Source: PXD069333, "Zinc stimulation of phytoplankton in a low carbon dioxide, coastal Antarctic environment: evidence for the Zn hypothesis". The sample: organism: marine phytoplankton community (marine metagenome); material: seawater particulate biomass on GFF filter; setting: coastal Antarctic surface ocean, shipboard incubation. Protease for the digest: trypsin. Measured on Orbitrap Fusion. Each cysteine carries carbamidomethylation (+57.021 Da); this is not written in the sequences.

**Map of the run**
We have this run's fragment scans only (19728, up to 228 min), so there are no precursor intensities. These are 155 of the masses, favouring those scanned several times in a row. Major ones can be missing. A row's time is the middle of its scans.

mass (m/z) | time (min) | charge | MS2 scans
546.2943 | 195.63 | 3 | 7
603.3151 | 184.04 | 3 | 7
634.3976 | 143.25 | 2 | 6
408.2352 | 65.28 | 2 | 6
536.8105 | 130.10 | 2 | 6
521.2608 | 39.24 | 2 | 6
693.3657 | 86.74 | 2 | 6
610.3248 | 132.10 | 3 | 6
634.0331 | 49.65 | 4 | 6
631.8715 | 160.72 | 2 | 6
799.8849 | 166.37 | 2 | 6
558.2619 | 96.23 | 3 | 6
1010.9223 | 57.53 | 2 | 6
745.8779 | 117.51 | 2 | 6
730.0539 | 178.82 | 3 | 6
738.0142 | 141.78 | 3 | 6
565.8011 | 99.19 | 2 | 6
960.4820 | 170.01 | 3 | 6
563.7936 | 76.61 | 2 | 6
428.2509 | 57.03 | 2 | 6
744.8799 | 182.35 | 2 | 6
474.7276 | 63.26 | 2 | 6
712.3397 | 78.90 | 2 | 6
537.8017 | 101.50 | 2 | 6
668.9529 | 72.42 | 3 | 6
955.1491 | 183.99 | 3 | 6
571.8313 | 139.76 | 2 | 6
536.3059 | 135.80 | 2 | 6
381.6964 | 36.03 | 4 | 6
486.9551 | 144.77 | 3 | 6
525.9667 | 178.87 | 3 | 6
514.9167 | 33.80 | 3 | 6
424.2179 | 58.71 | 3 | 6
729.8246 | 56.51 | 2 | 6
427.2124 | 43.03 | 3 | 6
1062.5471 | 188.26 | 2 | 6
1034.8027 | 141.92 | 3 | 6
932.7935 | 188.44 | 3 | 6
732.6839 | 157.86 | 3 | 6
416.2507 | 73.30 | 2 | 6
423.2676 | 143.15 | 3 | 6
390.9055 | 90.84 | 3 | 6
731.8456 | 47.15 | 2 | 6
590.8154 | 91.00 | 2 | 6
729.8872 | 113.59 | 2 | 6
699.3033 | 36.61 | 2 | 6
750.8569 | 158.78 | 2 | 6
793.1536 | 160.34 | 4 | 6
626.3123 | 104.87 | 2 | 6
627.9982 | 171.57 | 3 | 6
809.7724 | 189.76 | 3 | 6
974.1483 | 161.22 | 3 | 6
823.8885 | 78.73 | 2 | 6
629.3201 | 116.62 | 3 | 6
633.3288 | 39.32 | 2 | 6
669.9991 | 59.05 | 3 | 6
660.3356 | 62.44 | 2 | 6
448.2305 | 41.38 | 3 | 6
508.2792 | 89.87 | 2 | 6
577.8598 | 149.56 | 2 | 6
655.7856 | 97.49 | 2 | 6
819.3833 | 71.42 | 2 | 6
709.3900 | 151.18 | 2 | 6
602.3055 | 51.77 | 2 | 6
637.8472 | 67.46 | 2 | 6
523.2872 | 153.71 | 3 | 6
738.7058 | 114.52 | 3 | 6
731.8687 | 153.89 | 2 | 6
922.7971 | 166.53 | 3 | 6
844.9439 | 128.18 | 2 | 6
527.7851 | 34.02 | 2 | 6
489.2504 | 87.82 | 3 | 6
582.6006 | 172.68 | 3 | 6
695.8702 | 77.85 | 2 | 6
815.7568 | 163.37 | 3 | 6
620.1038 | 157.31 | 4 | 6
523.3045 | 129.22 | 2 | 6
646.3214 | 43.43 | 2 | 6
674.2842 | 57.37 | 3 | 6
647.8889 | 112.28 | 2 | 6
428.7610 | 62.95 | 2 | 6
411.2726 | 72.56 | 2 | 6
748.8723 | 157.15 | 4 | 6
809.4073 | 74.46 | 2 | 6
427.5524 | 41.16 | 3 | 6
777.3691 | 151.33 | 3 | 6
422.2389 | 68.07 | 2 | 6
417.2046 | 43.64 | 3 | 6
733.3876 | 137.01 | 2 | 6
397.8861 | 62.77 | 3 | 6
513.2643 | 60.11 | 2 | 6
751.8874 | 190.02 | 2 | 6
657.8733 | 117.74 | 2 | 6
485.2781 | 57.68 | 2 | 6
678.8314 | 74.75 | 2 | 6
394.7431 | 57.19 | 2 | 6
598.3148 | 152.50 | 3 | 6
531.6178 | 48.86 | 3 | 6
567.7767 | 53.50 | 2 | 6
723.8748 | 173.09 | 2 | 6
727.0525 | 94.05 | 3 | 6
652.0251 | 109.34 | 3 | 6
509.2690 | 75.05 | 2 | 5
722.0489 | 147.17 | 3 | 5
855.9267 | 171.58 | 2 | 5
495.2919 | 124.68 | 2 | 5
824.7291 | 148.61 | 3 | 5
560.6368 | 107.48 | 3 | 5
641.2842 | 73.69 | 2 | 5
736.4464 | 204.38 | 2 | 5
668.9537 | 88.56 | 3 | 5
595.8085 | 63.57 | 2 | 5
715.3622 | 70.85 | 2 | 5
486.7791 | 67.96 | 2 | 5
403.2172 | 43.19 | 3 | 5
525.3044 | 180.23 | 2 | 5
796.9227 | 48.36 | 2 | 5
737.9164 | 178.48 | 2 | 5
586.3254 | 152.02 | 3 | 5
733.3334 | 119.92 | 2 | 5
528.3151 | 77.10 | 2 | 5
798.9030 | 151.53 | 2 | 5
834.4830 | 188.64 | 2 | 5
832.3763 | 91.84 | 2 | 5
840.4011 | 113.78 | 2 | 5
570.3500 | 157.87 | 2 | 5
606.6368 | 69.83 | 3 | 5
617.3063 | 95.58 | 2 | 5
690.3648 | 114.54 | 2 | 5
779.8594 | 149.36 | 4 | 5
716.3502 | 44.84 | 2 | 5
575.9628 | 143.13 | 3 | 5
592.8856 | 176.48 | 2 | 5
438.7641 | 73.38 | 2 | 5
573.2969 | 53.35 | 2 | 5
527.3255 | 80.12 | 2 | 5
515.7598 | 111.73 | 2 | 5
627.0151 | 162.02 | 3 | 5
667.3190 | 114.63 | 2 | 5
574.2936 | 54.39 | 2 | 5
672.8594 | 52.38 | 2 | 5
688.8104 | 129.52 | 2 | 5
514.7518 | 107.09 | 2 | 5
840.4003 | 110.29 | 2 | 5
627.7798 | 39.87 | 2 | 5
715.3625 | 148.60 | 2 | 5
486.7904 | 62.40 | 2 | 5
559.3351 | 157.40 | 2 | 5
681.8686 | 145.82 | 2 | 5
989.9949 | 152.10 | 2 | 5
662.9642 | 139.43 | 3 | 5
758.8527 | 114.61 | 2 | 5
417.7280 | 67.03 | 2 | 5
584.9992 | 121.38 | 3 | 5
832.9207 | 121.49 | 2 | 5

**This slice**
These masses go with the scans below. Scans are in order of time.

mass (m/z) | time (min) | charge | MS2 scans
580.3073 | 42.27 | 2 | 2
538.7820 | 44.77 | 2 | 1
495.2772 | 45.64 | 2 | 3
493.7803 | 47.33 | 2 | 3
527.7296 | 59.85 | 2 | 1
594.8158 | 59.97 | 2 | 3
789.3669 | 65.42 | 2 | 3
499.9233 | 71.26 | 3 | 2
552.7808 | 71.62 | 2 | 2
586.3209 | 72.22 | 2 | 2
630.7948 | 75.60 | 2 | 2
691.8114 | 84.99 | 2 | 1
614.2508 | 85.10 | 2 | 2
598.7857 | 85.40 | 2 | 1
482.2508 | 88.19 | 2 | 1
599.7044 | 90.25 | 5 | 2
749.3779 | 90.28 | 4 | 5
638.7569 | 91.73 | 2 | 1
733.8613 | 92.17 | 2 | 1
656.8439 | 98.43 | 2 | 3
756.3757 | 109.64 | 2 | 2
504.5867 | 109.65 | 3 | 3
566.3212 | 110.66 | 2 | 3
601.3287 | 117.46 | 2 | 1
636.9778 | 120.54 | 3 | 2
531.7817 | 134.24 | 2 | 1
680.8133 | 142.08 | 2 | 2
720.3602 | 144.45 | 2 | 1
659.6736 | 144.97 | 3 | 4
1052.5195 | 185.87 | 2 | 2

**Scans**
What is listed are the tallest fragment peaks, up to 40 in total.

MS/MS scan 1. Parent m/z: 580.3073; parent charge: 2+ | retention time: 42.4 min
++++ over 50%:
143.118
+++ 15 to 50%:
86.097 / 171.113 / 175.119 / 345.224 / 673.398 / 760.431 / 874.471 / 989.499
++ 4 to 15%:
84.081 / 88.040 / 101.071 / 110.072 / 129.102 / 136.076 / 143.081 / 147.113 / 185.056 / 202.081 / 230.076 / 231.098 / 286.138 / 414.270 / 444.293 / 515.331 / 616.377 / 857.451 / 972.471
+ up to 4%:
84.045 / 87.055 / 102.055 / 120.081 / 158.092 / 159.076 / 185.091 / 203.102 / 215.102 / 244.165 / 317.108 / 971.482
Match: AVDNSGTAVGIR [confident, 99%]
Assigned peaks:
  86.097 L/I immonium
  87.055 N immonium
  88.040 D immonium
  143.118 a2
  158.092 y1-NH3
  159.076 internal-GT
  171.113 b2
  175.119 y1
  202.081 internal-NS
  215.102 internal-VD
  230.076 internal-DN
  286.138 b3
  317.108 internal-DNS
  345.224 y3
  444.293 y4
  515.331 y5
  616.377 y6
  673.398 y7
  760.431 y8
  857.451 y9-NH3
  874.471 y9
  971.482 y10-H2O
  972.471 y10-NH3
  989.499 y10

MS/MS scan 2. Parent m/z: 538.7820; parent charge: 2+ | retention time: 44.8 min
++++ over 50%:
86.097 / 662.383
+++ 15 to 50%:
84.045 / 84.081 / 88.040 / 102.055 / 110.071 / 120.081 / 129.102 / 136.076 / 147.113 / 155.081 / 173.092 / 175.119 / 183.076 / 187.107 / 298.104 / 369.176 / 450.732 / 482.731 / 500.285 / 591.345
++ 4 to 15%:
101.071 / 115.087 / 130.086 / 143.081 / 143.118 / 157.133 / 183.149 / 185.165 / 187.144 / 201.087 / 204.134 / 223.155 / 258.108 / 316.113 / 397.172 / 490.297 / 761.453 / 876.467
Match: EADVATTTLR [confident, 99%]
Assigned peaks:
  84.045 E-H2O immonium
  86.097 L/I immonium
  88.040 D immonium
  102.055 a1
  173.092 a2
  175.119 y1
  183.076 b2-H2O
  201.087 b2
  298.104 b3-H2O
  316.113 b3
  397.172 b4-H2O
  490.297 y4
  591.345 y5
  662.383 y6
  761.453 y7

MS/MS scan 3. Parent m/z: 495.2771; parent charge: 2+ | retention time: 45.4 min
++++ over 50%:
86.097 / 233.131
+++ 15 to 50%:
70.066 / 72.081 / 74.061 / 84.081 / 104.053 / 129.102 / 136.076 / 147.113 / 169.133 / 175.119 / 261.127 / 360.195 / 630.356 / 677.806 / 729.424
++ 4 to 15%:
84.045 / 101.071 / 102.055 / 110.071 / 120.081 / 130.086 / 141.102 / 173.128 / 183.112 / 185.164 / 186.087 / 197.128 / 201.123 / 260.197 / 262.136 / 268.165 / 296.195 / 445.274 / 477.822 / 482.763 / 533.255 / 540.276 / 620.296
Match: M[+15.9949]LVGGAGQIK [confident, 99%]
Assigned peaks:
  72.081 V immonium
  84.045 Q-NH3 immonium
  84.081 K-NH3 immonium
  86.097 L/I immonium
  101.071 Q immonium
  104.053 M immonium
  129.102 y1-H2O
  130.086 y1-NH3
  147.113 y1
  186.087 internal-GQ
  197.128 b2-CH4SO
  233.131 a2
  260.197 y2
  261.127 b2
  296.195 b3-CH4SO
  360.195 b3
  445.274 y4
  630.356 y7
  729.424 y8

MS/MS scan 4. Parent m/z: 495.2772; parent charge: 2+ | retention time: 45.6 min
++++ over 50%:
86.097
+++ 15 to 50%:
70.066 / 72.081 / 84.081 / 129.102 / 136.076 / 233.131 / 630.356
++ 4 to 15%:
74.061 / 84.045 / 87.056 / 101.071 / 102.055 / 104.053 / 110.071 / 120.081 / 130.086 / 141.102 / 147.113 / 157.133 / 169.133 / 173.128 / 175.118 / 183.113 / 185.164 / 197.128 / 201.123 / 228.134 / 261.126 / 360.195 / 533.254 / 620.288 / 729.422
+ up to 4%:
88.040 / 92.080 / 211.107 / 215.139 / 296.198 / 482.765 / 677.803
Same precursor as scan 3 and at about the same time. Recurring here: scan 3's b2, b3, y1, y7 and y8.
Match: M[+15.9949]LVGGAGQIK [probable, 90%]
Assigned peaks:
  72.081 V immonium
  84.045 Q-NH3 immonium
  84.081 K-NH3 immonium
  86.097 L/I immonium
  101.071 Q immonium
  104.053 M immonium
  129.102 y1-H2O
  130.086 y1-NH3
  147.113 y1
  197.128 b2-CH4SO
  233.131 a2
  261.126 b2
  296.198 b3-CH4SO
  360.195 b3
  630.356 y7
  729.422 y8

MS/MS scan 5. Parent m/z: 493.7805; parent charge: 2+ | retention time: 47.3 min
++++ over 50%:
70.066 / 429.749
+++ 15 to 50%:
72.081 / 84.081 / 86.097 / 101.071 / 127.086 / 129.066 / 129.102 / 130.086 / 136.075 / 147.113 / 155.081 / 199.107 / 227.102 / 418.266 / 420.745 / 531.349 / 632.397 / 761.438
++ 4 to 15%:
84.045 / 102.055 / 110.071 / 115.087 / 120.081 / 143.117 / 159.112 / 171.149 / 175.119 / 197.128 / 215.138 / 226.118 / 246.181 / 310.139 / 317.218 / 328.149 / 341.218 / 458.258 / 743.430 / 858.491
Match: AGPETITAVK [confident, 99%]
Assigned peaks:
  70.066 P immonium
  72.081 V immonium
  84.045 E-H2O immonium
  84.081 K-NH3 immonium
  86.097 L/I immonium
  101.071 a2
  102.055 E immonium
  127.086 internal-GP-CO
  129.066 b2
  129.102 y1-H2O
  130.086 y1-NH3
  147.113 y1
  155.081 internal-GP
  197.128 internal-TI-H2O
  199.107 internal-PE-CO
  215.138 internal-TI
  226.118 b3
  227.102 internal-PE
  246.181 y2
  310.139 internal-PET-H2O
  317.218 y3
  328.149 internal-PET
  418.266 y4
  420.745 y8-H2O++
  429.749 y8++
  458.258 y9++
  531.349 y5
  632.397 y6
  743.430 y7-H2O
  761.438 y7
  858.491 y8

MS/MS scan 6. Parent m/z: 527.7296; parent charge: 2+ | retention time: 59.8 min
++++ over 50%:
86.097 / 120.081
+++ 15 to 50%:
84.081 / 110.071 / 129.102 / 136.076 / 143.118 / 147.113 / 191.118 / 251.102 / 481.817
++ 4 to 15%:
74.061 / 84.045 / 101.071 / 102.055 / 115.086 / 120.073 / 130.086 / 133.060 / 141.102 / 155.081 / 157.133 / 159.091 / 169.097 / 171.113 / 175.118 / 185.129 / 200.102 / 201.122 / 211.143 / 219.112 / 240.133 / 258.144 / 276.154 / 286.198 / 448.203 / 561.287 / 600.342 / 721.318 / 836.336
Match: AFDCLGDEK [confident, 99%]
Assigned peaks:
  84.045 E-H2O immonium
  84.081 K-NH3 immonium
  86.097 L/I immonium
  102.055 E immonium
  120.081 F immonium
  129.102 y1-H2O
  130.086 y1-NH3
  143.118 internal-LG-CO
  147.113 y1
  171.113 internal-LG
  191.118 a2
  219.112 b2
  258.144 y2-H2O
  276.154 y2
  448.203 y4
  561.287 y5
  721.318 y6
  836.336 y7

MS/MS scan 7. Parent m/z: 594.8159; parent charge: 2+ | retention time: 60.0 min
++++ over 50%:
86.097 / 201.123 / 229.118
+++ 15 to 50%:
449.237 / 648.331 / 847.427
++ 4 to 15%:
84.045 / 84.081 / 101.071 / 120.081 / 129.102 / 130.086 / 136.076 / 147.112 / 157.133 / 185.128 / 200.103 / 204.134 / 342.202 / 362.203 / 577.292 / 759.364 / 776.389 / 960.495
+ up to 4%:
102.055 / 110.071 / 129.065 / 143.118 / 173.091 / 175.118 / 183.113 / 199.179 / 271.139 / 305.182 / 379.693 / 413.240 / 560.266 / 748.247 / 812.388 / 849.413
Match: no peptide assigned

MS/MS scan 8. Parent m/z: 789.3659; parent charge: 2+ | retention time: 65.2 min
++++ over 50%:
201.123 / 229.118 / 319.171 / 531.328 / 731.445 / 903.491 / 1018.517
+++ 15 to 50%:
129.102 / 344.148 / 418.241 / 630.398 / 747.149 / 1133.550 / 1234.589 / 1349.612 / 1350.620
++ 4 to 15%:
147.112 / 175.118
Match: not identified

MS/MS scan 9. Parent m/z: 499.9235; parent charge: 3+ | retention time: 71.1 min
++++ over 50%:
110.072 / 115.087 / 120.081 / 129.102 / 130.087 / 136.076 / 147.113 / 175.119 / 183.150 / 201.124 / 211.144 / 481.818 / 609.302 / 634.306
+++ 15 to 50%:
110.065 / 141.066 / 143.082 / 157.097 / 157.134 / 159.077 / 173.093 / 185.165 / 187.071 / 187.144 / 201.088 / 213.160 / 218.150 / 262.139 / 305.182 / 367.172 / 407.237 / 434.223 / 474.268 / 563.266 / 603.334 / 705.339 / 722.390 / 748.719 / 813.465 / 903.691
Match: SAHALELAAAEESAK [confident, 99%]
Assigned peaks:
  110.072 H immonium
  129.102 y1-H2O
  130.087 y1-NH3
  141.066 b2-H2O
  147.113 y1
  159.077 b2
  201.124 y2-NH3
  218.150 y2
  305.182 y3
  367.172 b4
  434.223 y4
  563.266 y5
  609.302 b6
  634.306 y6
  705.339 y7
  722.390 b7

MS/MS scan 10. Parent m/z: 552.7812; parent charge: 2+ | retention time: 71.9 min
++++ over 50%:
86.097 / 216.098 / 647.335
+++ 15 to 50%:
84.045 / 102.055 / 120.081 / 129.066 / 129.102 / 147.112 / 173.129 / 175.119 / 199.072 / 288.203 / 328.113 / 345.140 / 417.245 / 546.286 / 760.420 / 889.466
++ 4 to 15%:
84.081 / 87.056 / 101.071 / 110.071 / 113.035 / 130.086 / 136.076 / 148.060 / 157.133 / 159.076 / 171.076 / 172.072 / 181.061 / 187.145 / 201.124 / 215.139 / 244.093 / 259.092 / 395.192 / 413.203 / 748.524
Match: TNEITEELR [confident, 99%]
Assigned peaks:
  84.045 E-H2O immonium
  86.097 L/I immonium
  87.056 N immonium
  102.055 E immonium
  175.119 y1
  187.145 internal-IT-CO
  199.072 b2-NH3
  215.139 internal-IT
  216.098 b2
  244.093 internal-NE
  259.092 internal-EE
  288.203 y2
  328.113 b3-NH3
  345.140 b3
  417.245 y3
  546.286 y4
  647.335 y5
  760.420 y6
  889.466 y7

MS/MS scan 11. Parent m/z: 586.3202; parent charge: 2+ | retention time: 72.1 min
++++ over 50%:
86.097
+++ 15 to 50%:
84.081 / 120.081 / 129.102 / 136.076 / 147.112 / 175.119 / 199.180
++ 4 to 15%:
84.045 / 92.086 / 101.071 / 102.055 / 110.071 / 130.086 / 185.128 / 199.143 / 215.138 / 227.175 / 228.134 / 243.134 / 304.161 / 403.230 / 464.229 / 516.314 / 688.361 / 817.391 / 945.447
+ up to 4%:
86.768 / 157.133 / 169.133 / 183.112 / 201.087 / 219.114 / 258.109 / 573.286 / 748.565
Match: LIQEGDIVER [confident, 99%]
Assigned peaks:
  84.045 E-H2O immonium
  86.097 L/I immonium
  101.071 Q immonium
  102.055 E immonium
  175.119 y1
  199.180 a2
  227.175 b2
  258.109 internal-QE
  304.161 y2
  403.230 y3
  464.229 y8-H2O++
  516.314 y4
  688.361 y6

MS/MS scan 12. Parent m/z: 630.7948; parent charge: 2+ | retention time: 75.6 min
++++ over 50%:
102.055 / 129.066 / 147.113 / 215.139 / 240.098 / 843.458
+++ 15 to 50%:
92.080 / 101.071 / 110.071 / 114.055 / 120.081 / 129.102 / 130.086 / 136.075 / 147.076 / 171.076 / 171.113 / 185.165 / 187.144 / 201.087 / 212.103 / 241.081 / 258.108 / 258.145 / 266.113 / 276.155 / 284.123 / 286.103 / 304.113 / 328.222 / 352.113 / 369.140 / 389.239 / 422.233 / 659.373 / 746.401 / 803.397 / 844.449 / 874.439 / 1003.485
Match: EQEANNWLEK [confident, 99%]
Assigned peaks:
  101.071 Q immonium
  102.055 a1
  129.102 y1-H2O
  130.086 y1-NH3
  147.113 y1
  240.098 b2-H2O
  241.081 b2-NH3
  258.108 b2
  258.145 y2-H2O
  276.155 y2
  369.140 b3-H2O
  389.239 y3
  803.397 y6
  874.439 y7
  1003.485 y8

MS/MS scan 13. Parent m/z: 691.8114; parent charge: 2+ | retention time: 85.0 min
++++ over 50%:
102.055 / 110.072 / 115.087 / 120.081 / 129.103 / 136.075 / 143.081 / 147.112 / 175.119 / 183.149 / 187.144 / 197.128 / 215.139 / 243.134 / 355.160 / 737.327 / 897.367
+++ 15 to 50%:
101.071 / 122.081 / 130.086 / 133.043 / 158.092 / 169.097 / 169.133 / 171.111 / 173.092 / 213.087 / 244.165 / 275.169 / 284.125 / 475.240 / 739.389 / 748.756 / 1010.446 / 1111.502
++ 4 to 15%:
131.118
Match: AAETLCFDYHR [confident, 99%]
Assigned peaks:
  102.055 E immonium
  110.072 H immonium
  115.087 a2
  120.081 F immonium
  133.043 C(cam) immonium
  136.075 Y immonium
  143.081 b2
  158.092 y1-NH3
  175.119 y1
  187.144 internal-TL-CO
  197.128 internal-TL-H2O
  215.139 internal-TL
  355.160 b4-H2O
  475.240 y3
  737.327 y5
  897.367 y6
  1010.446 y7
  1111.502 y8

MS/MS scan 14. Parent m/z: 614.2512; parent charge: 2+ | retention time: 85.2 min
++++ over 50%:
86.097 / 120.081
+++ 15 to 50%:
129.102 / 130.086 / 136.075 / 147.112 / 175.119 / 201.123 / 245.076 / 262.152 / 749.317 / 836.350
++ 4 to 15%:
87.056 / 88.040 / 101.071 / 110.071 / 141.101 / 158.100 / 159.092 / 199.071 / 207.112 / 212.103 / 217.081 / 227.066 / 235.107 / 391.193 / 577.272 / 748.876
Match: EDFSGDWESR [confident, 99%]
Assigned peaks:
  88.040 D immonium
  120.081 F immonium
  159.092 W immonium
  175.119 y1
  207.112 internal-FS-CO
  217.081 a2
  227.066 b2-H2O
  235.107 internal-FS
  245.076 b2
  262.152 y2
  391.193 y3
  577.272 y4
  749.317 y6
  836.350 y7

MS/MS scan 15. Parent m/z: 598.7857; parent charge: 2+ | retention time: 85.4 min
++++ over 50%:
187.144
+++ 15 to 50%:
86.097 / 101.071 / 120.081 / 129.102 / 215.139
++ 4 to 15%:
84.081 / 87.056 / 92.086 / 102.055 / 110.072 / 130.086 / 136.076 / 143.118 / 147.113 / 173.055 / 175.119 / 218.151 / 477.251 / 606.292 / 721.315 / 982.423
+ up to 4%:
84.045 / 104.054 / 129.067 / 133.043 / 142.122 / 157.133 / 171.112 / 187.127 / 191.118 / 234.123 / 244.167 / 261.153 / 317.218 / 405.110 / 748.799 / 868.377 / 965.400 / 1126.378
Match: TLNFDECVAK [confident, 99%]
Assigned peaks:
  84.045 E-H2O immonium
  84.081 K-NH3 immonium
  86.097 L/I immonium
  87.056 N immonium
  102.055 E immonium
  120.081 F immonium
  129.102 y1-H2O
  130.086 y1-NH3
  133.043 C(cam) immonium
  143.118 internal-VA-CO
  147.113 y1
  171.112 internal-VA
  187.144 a2
  215.139 b2
  218.151 y2
  317.218 y3
  405.110 internal-DEC
  477.251 y4
  606.292 y5
  721.315 y6
  868.377 y7
  965.400 y8-NH3
  982.423 y8

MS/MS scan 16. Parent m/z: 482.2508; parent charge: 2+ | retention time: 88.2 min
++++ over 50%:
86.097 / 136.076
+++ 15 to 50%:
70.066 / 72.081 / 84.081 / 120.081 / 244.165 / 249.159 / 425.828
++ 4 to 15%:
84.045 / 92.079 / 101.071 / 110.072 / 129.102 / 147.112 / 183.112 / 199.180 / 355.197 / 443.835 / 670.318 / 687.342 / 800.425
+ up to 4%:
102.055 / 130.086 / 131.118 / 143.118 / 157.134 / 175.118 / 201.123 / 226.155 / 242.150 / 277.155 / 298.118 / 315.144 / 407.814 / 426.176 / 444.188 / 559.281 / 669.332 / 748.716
Match: YLQWEPK [confident, 99%]
Assigned peaks:
  70.066 P immonium
  84.045 E-H2O immonium
  84.081 K-NH3 immonium
  86.097 L/I immonium
  101.071 Q immonium
  102.055 E immonium
  129.102 y1-H2O
  130.086 y1-NH3
  136.076 Y immonium
  147.112 y1
  226.155 y2-H2O
  242.150 internal-LQ
  244.165 y2
  249.159 a2
  277.155 b2
  315.144 internal-QW
  355.197 y3-H2O
  426.176 internal-QWE-H2O
  444.188 internal-QWE
  559.281 y4
  669.332 y5-H2O
  670.318 y5-NH3
  687.342 y5
  800.425 y6

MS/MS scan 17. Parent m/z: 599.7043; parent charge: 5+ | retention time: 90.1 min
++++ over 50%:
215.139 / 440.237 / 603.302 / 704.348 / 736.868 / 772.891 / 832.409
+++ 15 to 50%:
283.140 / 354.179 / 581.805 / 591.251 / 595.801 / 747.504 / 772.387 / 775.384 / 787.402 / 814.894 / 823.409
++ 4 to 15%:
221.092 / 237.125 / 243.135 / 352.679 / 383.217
Match: ELLTPEQYNKPHPVPANAYGATYGAHR [probable, 90%]
Assigned peaks:
  215.139 a2
  221.092 internal-YG
  243.135 b2
  283.140 internal-PAN
  352.679 y6++
  354.179 internal-PANA
  383.217 y3
  440.237 y4
  603.302 y5
  704.348 y6
  772.891 y15++
  775.384 y7
  832.409 y8

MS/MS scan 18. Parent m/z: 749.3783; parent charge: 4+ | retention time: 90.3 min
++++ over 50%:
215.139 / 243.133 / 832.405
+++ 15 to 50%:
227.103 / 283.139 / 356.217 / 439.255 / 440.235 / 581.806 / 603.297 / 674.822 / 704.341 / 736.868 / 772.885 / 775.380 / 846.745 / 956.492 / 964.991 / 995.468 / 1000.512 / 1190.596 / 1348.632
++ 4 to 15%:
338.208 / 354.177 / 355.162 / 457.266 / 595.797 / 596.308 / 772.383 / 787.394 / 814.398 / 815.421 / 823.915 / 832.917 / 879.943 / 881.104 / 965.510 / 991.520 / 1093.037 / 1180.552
The same neutral mass as scan 17, in a different charge state and at about the same time. Recurring here: that scan's b2, y4, y5, y6, y7, y8 and y15++.
Match: ELLTPEQYNKPHPVPANAYGATYGAHR [confident, 99%]
Assigned peaks:
  215.139 a2
  227.103 internal-PE
  243.133 b2
  283.139 internal-PAN
  338.208 b3-H2O
  354.177 internal-PANA
  355.162 internal-PEQ
  356.217 b3
  439.255 b4-H2O
  440.235 y4
  457.266 b4
  603.297 y5
  674.822 y13++
  704.341 y6
  772.885 y15++
  775.380 y7
  814.398 y22+++
  815.421 b14-NH3++
  832.405 y8
  846.745 y23+++
  956.492 b17-NH3++
  964.991 b17++
  995.468 y9
  1000.512 b18++
  1180.552 y11
  1348.632 y13

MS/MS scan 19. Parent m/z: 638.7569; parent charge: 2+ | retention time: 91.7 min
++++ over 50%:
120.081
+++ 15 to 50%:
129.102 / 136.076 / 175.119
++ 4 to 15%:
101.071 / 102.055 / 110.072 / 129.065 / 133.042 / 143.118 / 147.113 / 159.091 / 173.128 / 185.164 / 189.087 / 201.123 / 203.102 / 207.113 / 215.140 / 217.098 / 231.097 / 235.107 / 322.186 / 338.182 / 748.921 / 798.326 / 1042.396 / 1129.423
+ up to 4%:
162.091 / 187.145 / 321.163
Match: FSEDNCWYR [confident, 98%]
Assigned peaks:
  102.055 E immonium
  120.081 F immonium
  133.042 C(cam) immonium
  136.076 Y immonium
  159.091 W immonium
  175.119 y1
  207.113 a2
  217.098 b2-H2O
  235.107 b2
  338.182 y2
  798.326 y5
  1042.396 y7
  1129.423 y8

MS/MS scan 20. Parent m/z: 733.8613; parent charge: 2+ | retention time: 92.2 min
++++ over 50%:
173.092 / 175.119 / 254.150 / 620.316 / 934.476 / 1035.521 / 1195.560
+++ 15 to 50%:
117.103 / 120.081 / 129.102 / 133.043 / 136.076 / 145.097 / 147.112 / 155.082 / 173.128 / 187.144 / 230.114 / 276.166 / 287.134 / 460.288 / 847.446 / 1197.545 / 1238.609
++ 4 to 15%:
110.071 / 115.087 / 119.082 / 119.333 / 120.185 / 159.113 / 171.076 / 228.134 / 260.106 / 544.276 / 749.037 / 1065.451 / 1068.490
Match: ATVCTSNLCALTR [confident, 99%]
Assigned peaks:
  133.043 C(cam) immonium
  145.097 a2
  155.082 b2-H2O
  173.092 b2
  175.119 y1
  228.134 internal-NL
  254.150 b3-H2O
  260.106 internal-VC
  276.166 y2
  460.288 y4
  620.316 y5
  847.446 y7
  934.476 y8
  1035.521 y9
  1195.560 y10

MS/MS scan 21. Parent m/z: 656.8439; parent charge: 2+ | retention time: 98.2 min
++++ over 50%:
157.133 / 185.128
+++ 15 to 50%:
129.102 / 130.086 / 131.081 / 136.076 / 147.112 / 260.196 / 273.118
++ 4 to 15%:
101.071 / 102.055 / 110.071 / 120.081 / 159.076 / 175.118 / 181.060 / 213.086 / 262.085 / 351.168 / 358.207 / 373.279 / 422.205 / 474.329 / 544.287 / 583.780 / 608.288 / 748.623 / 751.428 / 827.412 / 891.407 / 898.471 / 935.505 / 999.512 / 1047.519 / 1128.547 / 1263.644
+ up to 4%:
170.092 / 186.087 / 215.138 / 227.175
Match: ALETM[+15.9949]NYTLIK [confident, 99%]
Assigned peaks:
  102.055 E immonium
  129.102 y1-H2O
  130.086 y1-NH3
  136.076 Y immonium
  147.112 y1
  157.133 a2
  185.128 b2
  215.138 internal-TL
  227.175 internal-LI
  260.196 y2
  262.085 internal-M[+15.9949]N
  373.279 y3
  474.329 y4
  751.428 y6
  898.471 y7
  999.512 y8
  1128.547 y9

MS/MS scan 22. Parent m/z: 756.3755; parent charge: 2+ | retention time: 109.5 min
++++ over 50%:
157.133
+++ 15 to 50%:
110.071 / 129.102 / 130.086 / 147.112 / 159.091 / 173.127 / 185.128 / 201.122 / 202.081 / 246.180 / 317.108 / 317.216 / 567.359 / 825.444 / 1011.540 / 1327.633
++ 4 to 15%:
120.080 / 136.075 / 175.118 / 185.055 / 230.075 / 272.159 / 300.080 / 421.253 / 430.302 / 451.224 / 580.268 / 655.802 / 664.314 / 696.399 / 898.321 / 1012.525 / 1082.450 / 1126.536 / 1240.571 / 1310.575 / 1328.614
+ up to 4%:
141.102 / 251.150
Match: ALSNDWEEHLAVK [confident, 99%]
Assigned peaks:
  110.071 H immonium
  129.102 y1-H2O
  130.086 y1-NH3
  147.112 y1
  157.133 a2
  159.091 W immonium
  173.127 internal-LS-CO
  185.128 b2
  201.122 internal-LS
  202.081 internal-SN
  230.075 internal-ND
  246.180 y2
  251.150 internal-HL
  272.159 b3
  317.108 internal-SND
  317.216 y3
  421.253 internal-HLAV
  430.302 y4
  451.224 internal-EHLA
  567.359 y5
  655.802 y11-NH3++
  664.314 y11++
  696.399 y6
  825.444 y7
  1082.450 b9
  1327.633 y11

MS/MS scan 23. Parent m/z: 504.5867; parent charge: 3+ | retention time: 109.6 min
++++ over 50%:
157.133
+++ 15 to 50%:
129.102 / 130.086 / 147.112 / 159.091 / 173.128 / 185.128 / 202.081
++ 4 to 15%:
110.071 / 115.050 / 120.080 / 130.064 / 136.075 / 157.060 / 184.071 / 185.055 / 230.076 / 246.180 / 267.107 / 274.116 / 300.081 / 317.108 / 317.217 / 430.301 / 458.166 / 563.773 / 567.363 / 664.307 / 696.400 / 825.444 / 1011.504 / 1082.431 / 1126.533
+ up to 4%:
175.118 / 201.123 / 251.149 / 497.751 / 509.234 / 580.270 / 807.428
Same neutral mass as scan 22, in a different charge state and at about the same time. Recurring here: that scan's y1, y2, y3, y4, y5, y6, y7 and y11++.
Match: ALSNDWEEHLAVK [confident, 99%]
Assigned peaks:
  110.071 H immonium
  129.102 y1-H2O
  130.086 y1-NH3
  147.112 y1
  157.133 a2
  159.091 W immonium
  173.128 internal-LS-CO
  184.071 internal-SN-H2O
  185.128 b2
  201.123 internal-LS
  202.081 internal-SN
  230.076 internal-ND
  246.180 y2
  251.149 internal-HL
  267.107 internal-EH
  317.108 internal-SND
  317.217 y3
  430.301 y4
  497.751 y8-NH3++
  509.234 internal-EEHL
  563.773 y9++
  567.363 y5
  664.307 y11++
  696.400 y6
  807.428 y7-H2O
  825.444 y7

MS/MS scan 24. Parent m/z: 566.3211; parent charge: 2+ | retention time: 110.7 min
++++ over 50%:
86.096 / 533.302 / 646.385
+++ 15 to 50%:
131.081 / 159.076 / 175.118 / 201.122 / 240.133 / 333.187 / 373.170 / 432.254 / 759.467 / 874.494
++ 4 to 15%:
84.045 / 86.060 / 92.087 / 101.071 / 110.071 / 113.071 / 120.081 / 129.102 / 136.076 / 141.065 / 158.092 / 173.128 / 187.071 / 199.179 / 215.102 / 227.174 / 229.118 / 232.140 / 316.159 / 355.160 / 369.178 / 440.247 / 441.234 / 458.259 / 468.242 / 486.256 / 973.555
Match: no confident match

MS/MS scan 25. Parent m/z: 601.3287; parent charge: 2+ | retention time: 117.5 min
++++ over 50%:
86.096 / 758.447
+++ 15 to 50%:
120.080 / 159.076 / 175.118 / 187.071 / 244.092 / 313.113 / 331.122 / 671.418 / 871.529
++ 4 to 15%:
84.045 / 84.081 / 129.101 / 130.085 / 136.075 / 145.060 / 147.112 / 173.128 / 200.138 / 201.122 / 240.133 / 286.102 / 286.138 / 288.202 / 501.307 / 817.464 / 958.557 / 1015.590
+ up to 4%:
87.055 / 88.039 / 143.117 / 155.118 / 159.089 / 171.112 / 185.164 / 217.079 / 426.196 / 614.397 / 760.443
Match: DAGSISGLNVLR [likely, 75%]
Assigned peaks:
  86.096 L/I immonium
  87.055 N immonium
  88.039 a1
  143.117 internal-GL-CO
  145.060 internal-GS
  159.076 a2
  171.112 internal-GL
  173.128 internal-SI-CO
  175.118 y1
  187.071 b2
  201.122 internal-SI
  244.092 b3
  288.202 y2
  313.113 b4-H2O
  331.122 b4
  426.196 b5-H2O
  501.307 y4
  614.397 y5
  671.418 y6
  758.447 y7
  871.529 y8
  958.557 y9
  1015.590 y10

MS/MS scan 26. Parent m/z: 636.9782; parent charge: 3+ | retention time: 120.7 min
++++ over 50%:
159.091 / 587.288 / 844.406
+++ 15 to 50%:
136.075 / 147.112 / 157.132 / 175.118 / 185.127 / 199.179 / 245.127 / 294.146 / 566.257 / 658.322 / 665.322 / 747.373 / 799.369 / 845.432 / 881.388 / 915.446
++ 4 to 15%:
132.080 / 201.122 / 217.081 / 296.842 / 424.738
Match: EHDALVTDIAWAPNSNR [confident, 99%]
Assigned peaks:
  157.132 internal-AL-CO
  159.091 W immonium
  175.118 y1
  185.127 internal-AL
  201.122 internal-VT
  217.081 internal-TD
  294.146 y5++
  566.257 b5
  587.288 y5
  658.322 y6
  665.322 b6
  844.406 y7
  881.388 b8
  915.446 y8

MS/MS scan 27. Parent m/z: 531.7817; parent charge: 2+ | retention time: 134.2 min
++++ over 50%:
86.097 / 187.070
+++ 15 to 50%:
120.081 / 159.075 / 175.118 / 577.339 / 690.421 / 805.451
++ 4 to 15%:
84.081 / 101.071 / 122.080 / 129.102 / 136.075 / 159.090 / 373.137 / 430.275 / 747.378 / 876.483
Match: DAADLFGVVR [confident, 99%]
Assigned peaks:
  86.097 L/I immonium
  120.081 F immonium
  159.075 a2
  175.118 y1
  187.070 b2
  373.137 b4
  430.275 y4
  577.339 y5
  690.421 y6
  805.451 y7
  876.483 y8

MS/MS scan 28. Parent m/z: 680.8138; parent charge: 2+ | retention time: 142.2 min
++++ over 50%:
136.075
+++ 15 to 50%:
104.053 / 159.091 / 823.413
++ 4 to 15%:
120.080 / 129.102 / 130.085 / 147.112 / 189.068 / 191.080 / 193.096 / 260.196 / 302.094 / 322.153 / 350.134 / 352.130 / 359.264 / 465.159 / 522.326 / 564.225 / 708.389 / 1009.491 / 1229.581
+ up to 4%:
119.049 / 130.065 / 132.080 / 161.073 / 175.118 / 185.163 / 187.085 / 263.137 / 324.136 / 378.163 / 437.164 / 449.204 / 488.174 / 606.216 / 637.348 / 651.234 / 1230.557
Match: MGYWDADYVIK [confident, 99%]
Assigned peaks:
  104.053 M immonium
  129.102 y1-H2O
  130.085 y1-NH3
  136.075 Y immonium
  147.112 y1
  159.091 W immonium
  161.073 a2
  189.068 b2
  260.196 y2
  263.137 internal-YV
  302.094 internal-DAD
  324.136 a3
  350.134 internal-ADY
  352.130 b3
  359.264 y3
  378.163 internal-DYV
  449.204 internal-ADYV
  465.159 internal-DADY
  488.174 internal-WDAD
  522.326 y4
  637.348 y5
  708.389 y6
  823.413 y7
  1009.491 y8
  1229.581 y10

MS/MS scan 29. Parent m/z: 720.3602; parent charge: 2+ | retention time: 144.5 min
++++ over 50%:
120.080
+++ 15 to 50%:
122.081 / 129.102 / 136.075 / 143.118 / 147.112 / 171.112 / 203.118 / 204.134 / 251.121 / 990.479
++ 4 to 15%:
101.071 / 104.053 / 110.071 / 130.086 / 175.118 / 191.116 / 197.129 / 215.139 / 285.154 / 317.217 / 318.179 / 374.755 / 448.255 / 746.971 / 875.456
Match: none found

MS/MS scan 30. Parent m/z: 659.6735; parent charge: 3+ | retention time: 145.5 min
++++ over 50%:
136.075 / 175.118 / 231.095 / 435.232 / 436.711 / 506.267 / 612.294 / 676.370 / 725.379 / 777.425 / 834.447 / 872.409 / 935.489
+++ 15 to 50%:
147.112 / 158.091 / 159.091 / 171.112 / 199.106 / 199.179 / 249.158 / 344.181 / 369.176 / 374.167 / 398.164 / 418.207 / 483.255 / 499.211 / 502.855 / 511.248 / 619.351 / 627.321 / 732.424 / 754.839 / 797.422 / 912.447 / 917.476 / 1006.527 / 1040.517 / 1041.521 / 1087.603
Match: DPNATIIM[+15.9949]LGTGTGIAP[+15.9949]FR [likely, 75%]
Assigned peaks:
  158.091 y1-NH3
  171.112 internal-LG
  175.118 y1
  398.164 b4
  418.207 y3-NH3
  435.232 y3
  499.211 b5
  506.267 y4
  612.294 b6
  619.351 y5
  676.370 y6
  725.379 b7
  777.425 y7
  834.447 y8
  872.409 b8
  917.476 y9-H2O
  935.489 y9

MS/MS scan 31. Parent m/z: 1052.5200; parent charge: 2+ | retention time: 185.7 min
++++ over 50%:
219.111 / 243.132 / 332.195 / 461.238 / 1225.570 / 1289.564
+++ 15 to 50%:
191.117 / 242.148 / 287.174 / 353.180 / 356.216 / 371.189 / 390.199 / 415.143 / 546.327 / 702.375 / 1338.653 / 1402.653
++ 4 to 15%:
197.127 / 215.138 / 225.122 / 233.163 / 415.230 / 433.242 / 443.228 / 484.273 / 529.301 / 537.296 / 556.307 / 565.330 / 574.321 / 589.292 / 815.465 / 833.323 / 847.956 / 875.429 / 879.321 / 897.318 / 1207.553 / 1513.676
Match: AFLELQLPSDDM[+15.9949]YTAFVK [probable, 90%]
Assigned peaks:
  191.117 a2
  215.138 internal-LE-CO
  219.111 b2
  225.122 internal-LE-H2O
  242.148 internal-LQ
  243.132 internal-LE
  332.195 b3
  353.180 internal-ELQ-H2O
  356.216 internal-LEL
  371.189 internal-ELQ
  390.199 internal-FLE
  415.143 internal-PSDD
  433.242 a4
  443.228 b4-H2O
  461.238 b4
  484.273 internal-LELQ
  546.327 a5
  556.307 b5-H2O
  565.330 y5
  574.321 b5
  702.375 b6
  815.465 b7
  875.429 y7
  1225.570 y11-CH4SO
  1289.564 y11
  1338.653 y12-CH4SO
  1402.653 y12
  1513.676 y13-NH3

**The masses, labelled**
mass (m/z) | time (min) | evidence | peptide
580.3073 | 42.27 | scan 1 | AVDNSGTAVGIR
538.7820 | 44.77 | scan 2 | EADVATTTLR
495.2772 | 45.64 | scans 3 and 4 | M[+15.9949]LVGGAGQIK
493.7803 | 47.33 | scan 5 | AGPETITAVK
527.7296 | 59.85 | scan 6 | AFDCLGDEK
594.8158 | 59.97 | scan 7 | not assigned
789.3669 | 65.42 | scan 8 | not assigned
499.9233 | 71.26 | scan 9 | SAHALELAAAEESAK
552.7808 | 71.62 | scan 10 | TNEITEELR
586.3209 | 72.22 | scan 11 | LIQEGDIVER
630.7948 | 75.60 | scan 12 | EQEANNWLEK
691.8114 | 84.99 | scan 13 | AAETLCFDYHR
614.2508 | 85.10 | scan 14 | EDFSGDWESR
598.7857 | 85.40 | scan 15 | TLNFDECVAK
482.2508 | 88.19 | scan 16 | YLQWEPK
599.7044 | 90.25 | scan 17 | ELLTPEQYNKPHPVPANAYGATYGAHR
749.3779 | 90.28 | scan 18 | ELLTPEQYNKPHPVPANAYGATYGAHR
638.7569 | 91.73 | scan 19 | FSEDNCWYR
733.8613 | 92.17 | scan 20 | ATVCTSNLCALTR
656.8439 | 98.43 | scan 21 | ALETM[+15.9949]NYTLIK
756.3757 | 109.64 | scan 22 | ALSNDWEEHLAVK
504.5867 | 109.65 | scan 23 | ALSNDWEEHLAVK
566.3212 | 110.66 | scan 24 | not assigned
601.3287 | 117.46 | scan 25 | DAGSISGLNVLR (uncertain)
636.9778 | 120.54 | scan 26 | EHDALVTDIAWAPNSNR
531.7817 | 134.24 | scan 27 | DAADLFGVVR
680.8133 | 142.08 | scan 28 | MGYWDADYVIK
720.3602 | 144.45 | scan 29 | not assigned
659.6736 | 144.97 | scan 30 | DPNATIIM[+15.9949]LGTGTGIAP[+15.9949]FR (uncertain)
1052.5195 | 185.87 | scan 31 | AFLELQLPSDDM[+15.9949]YTAFVK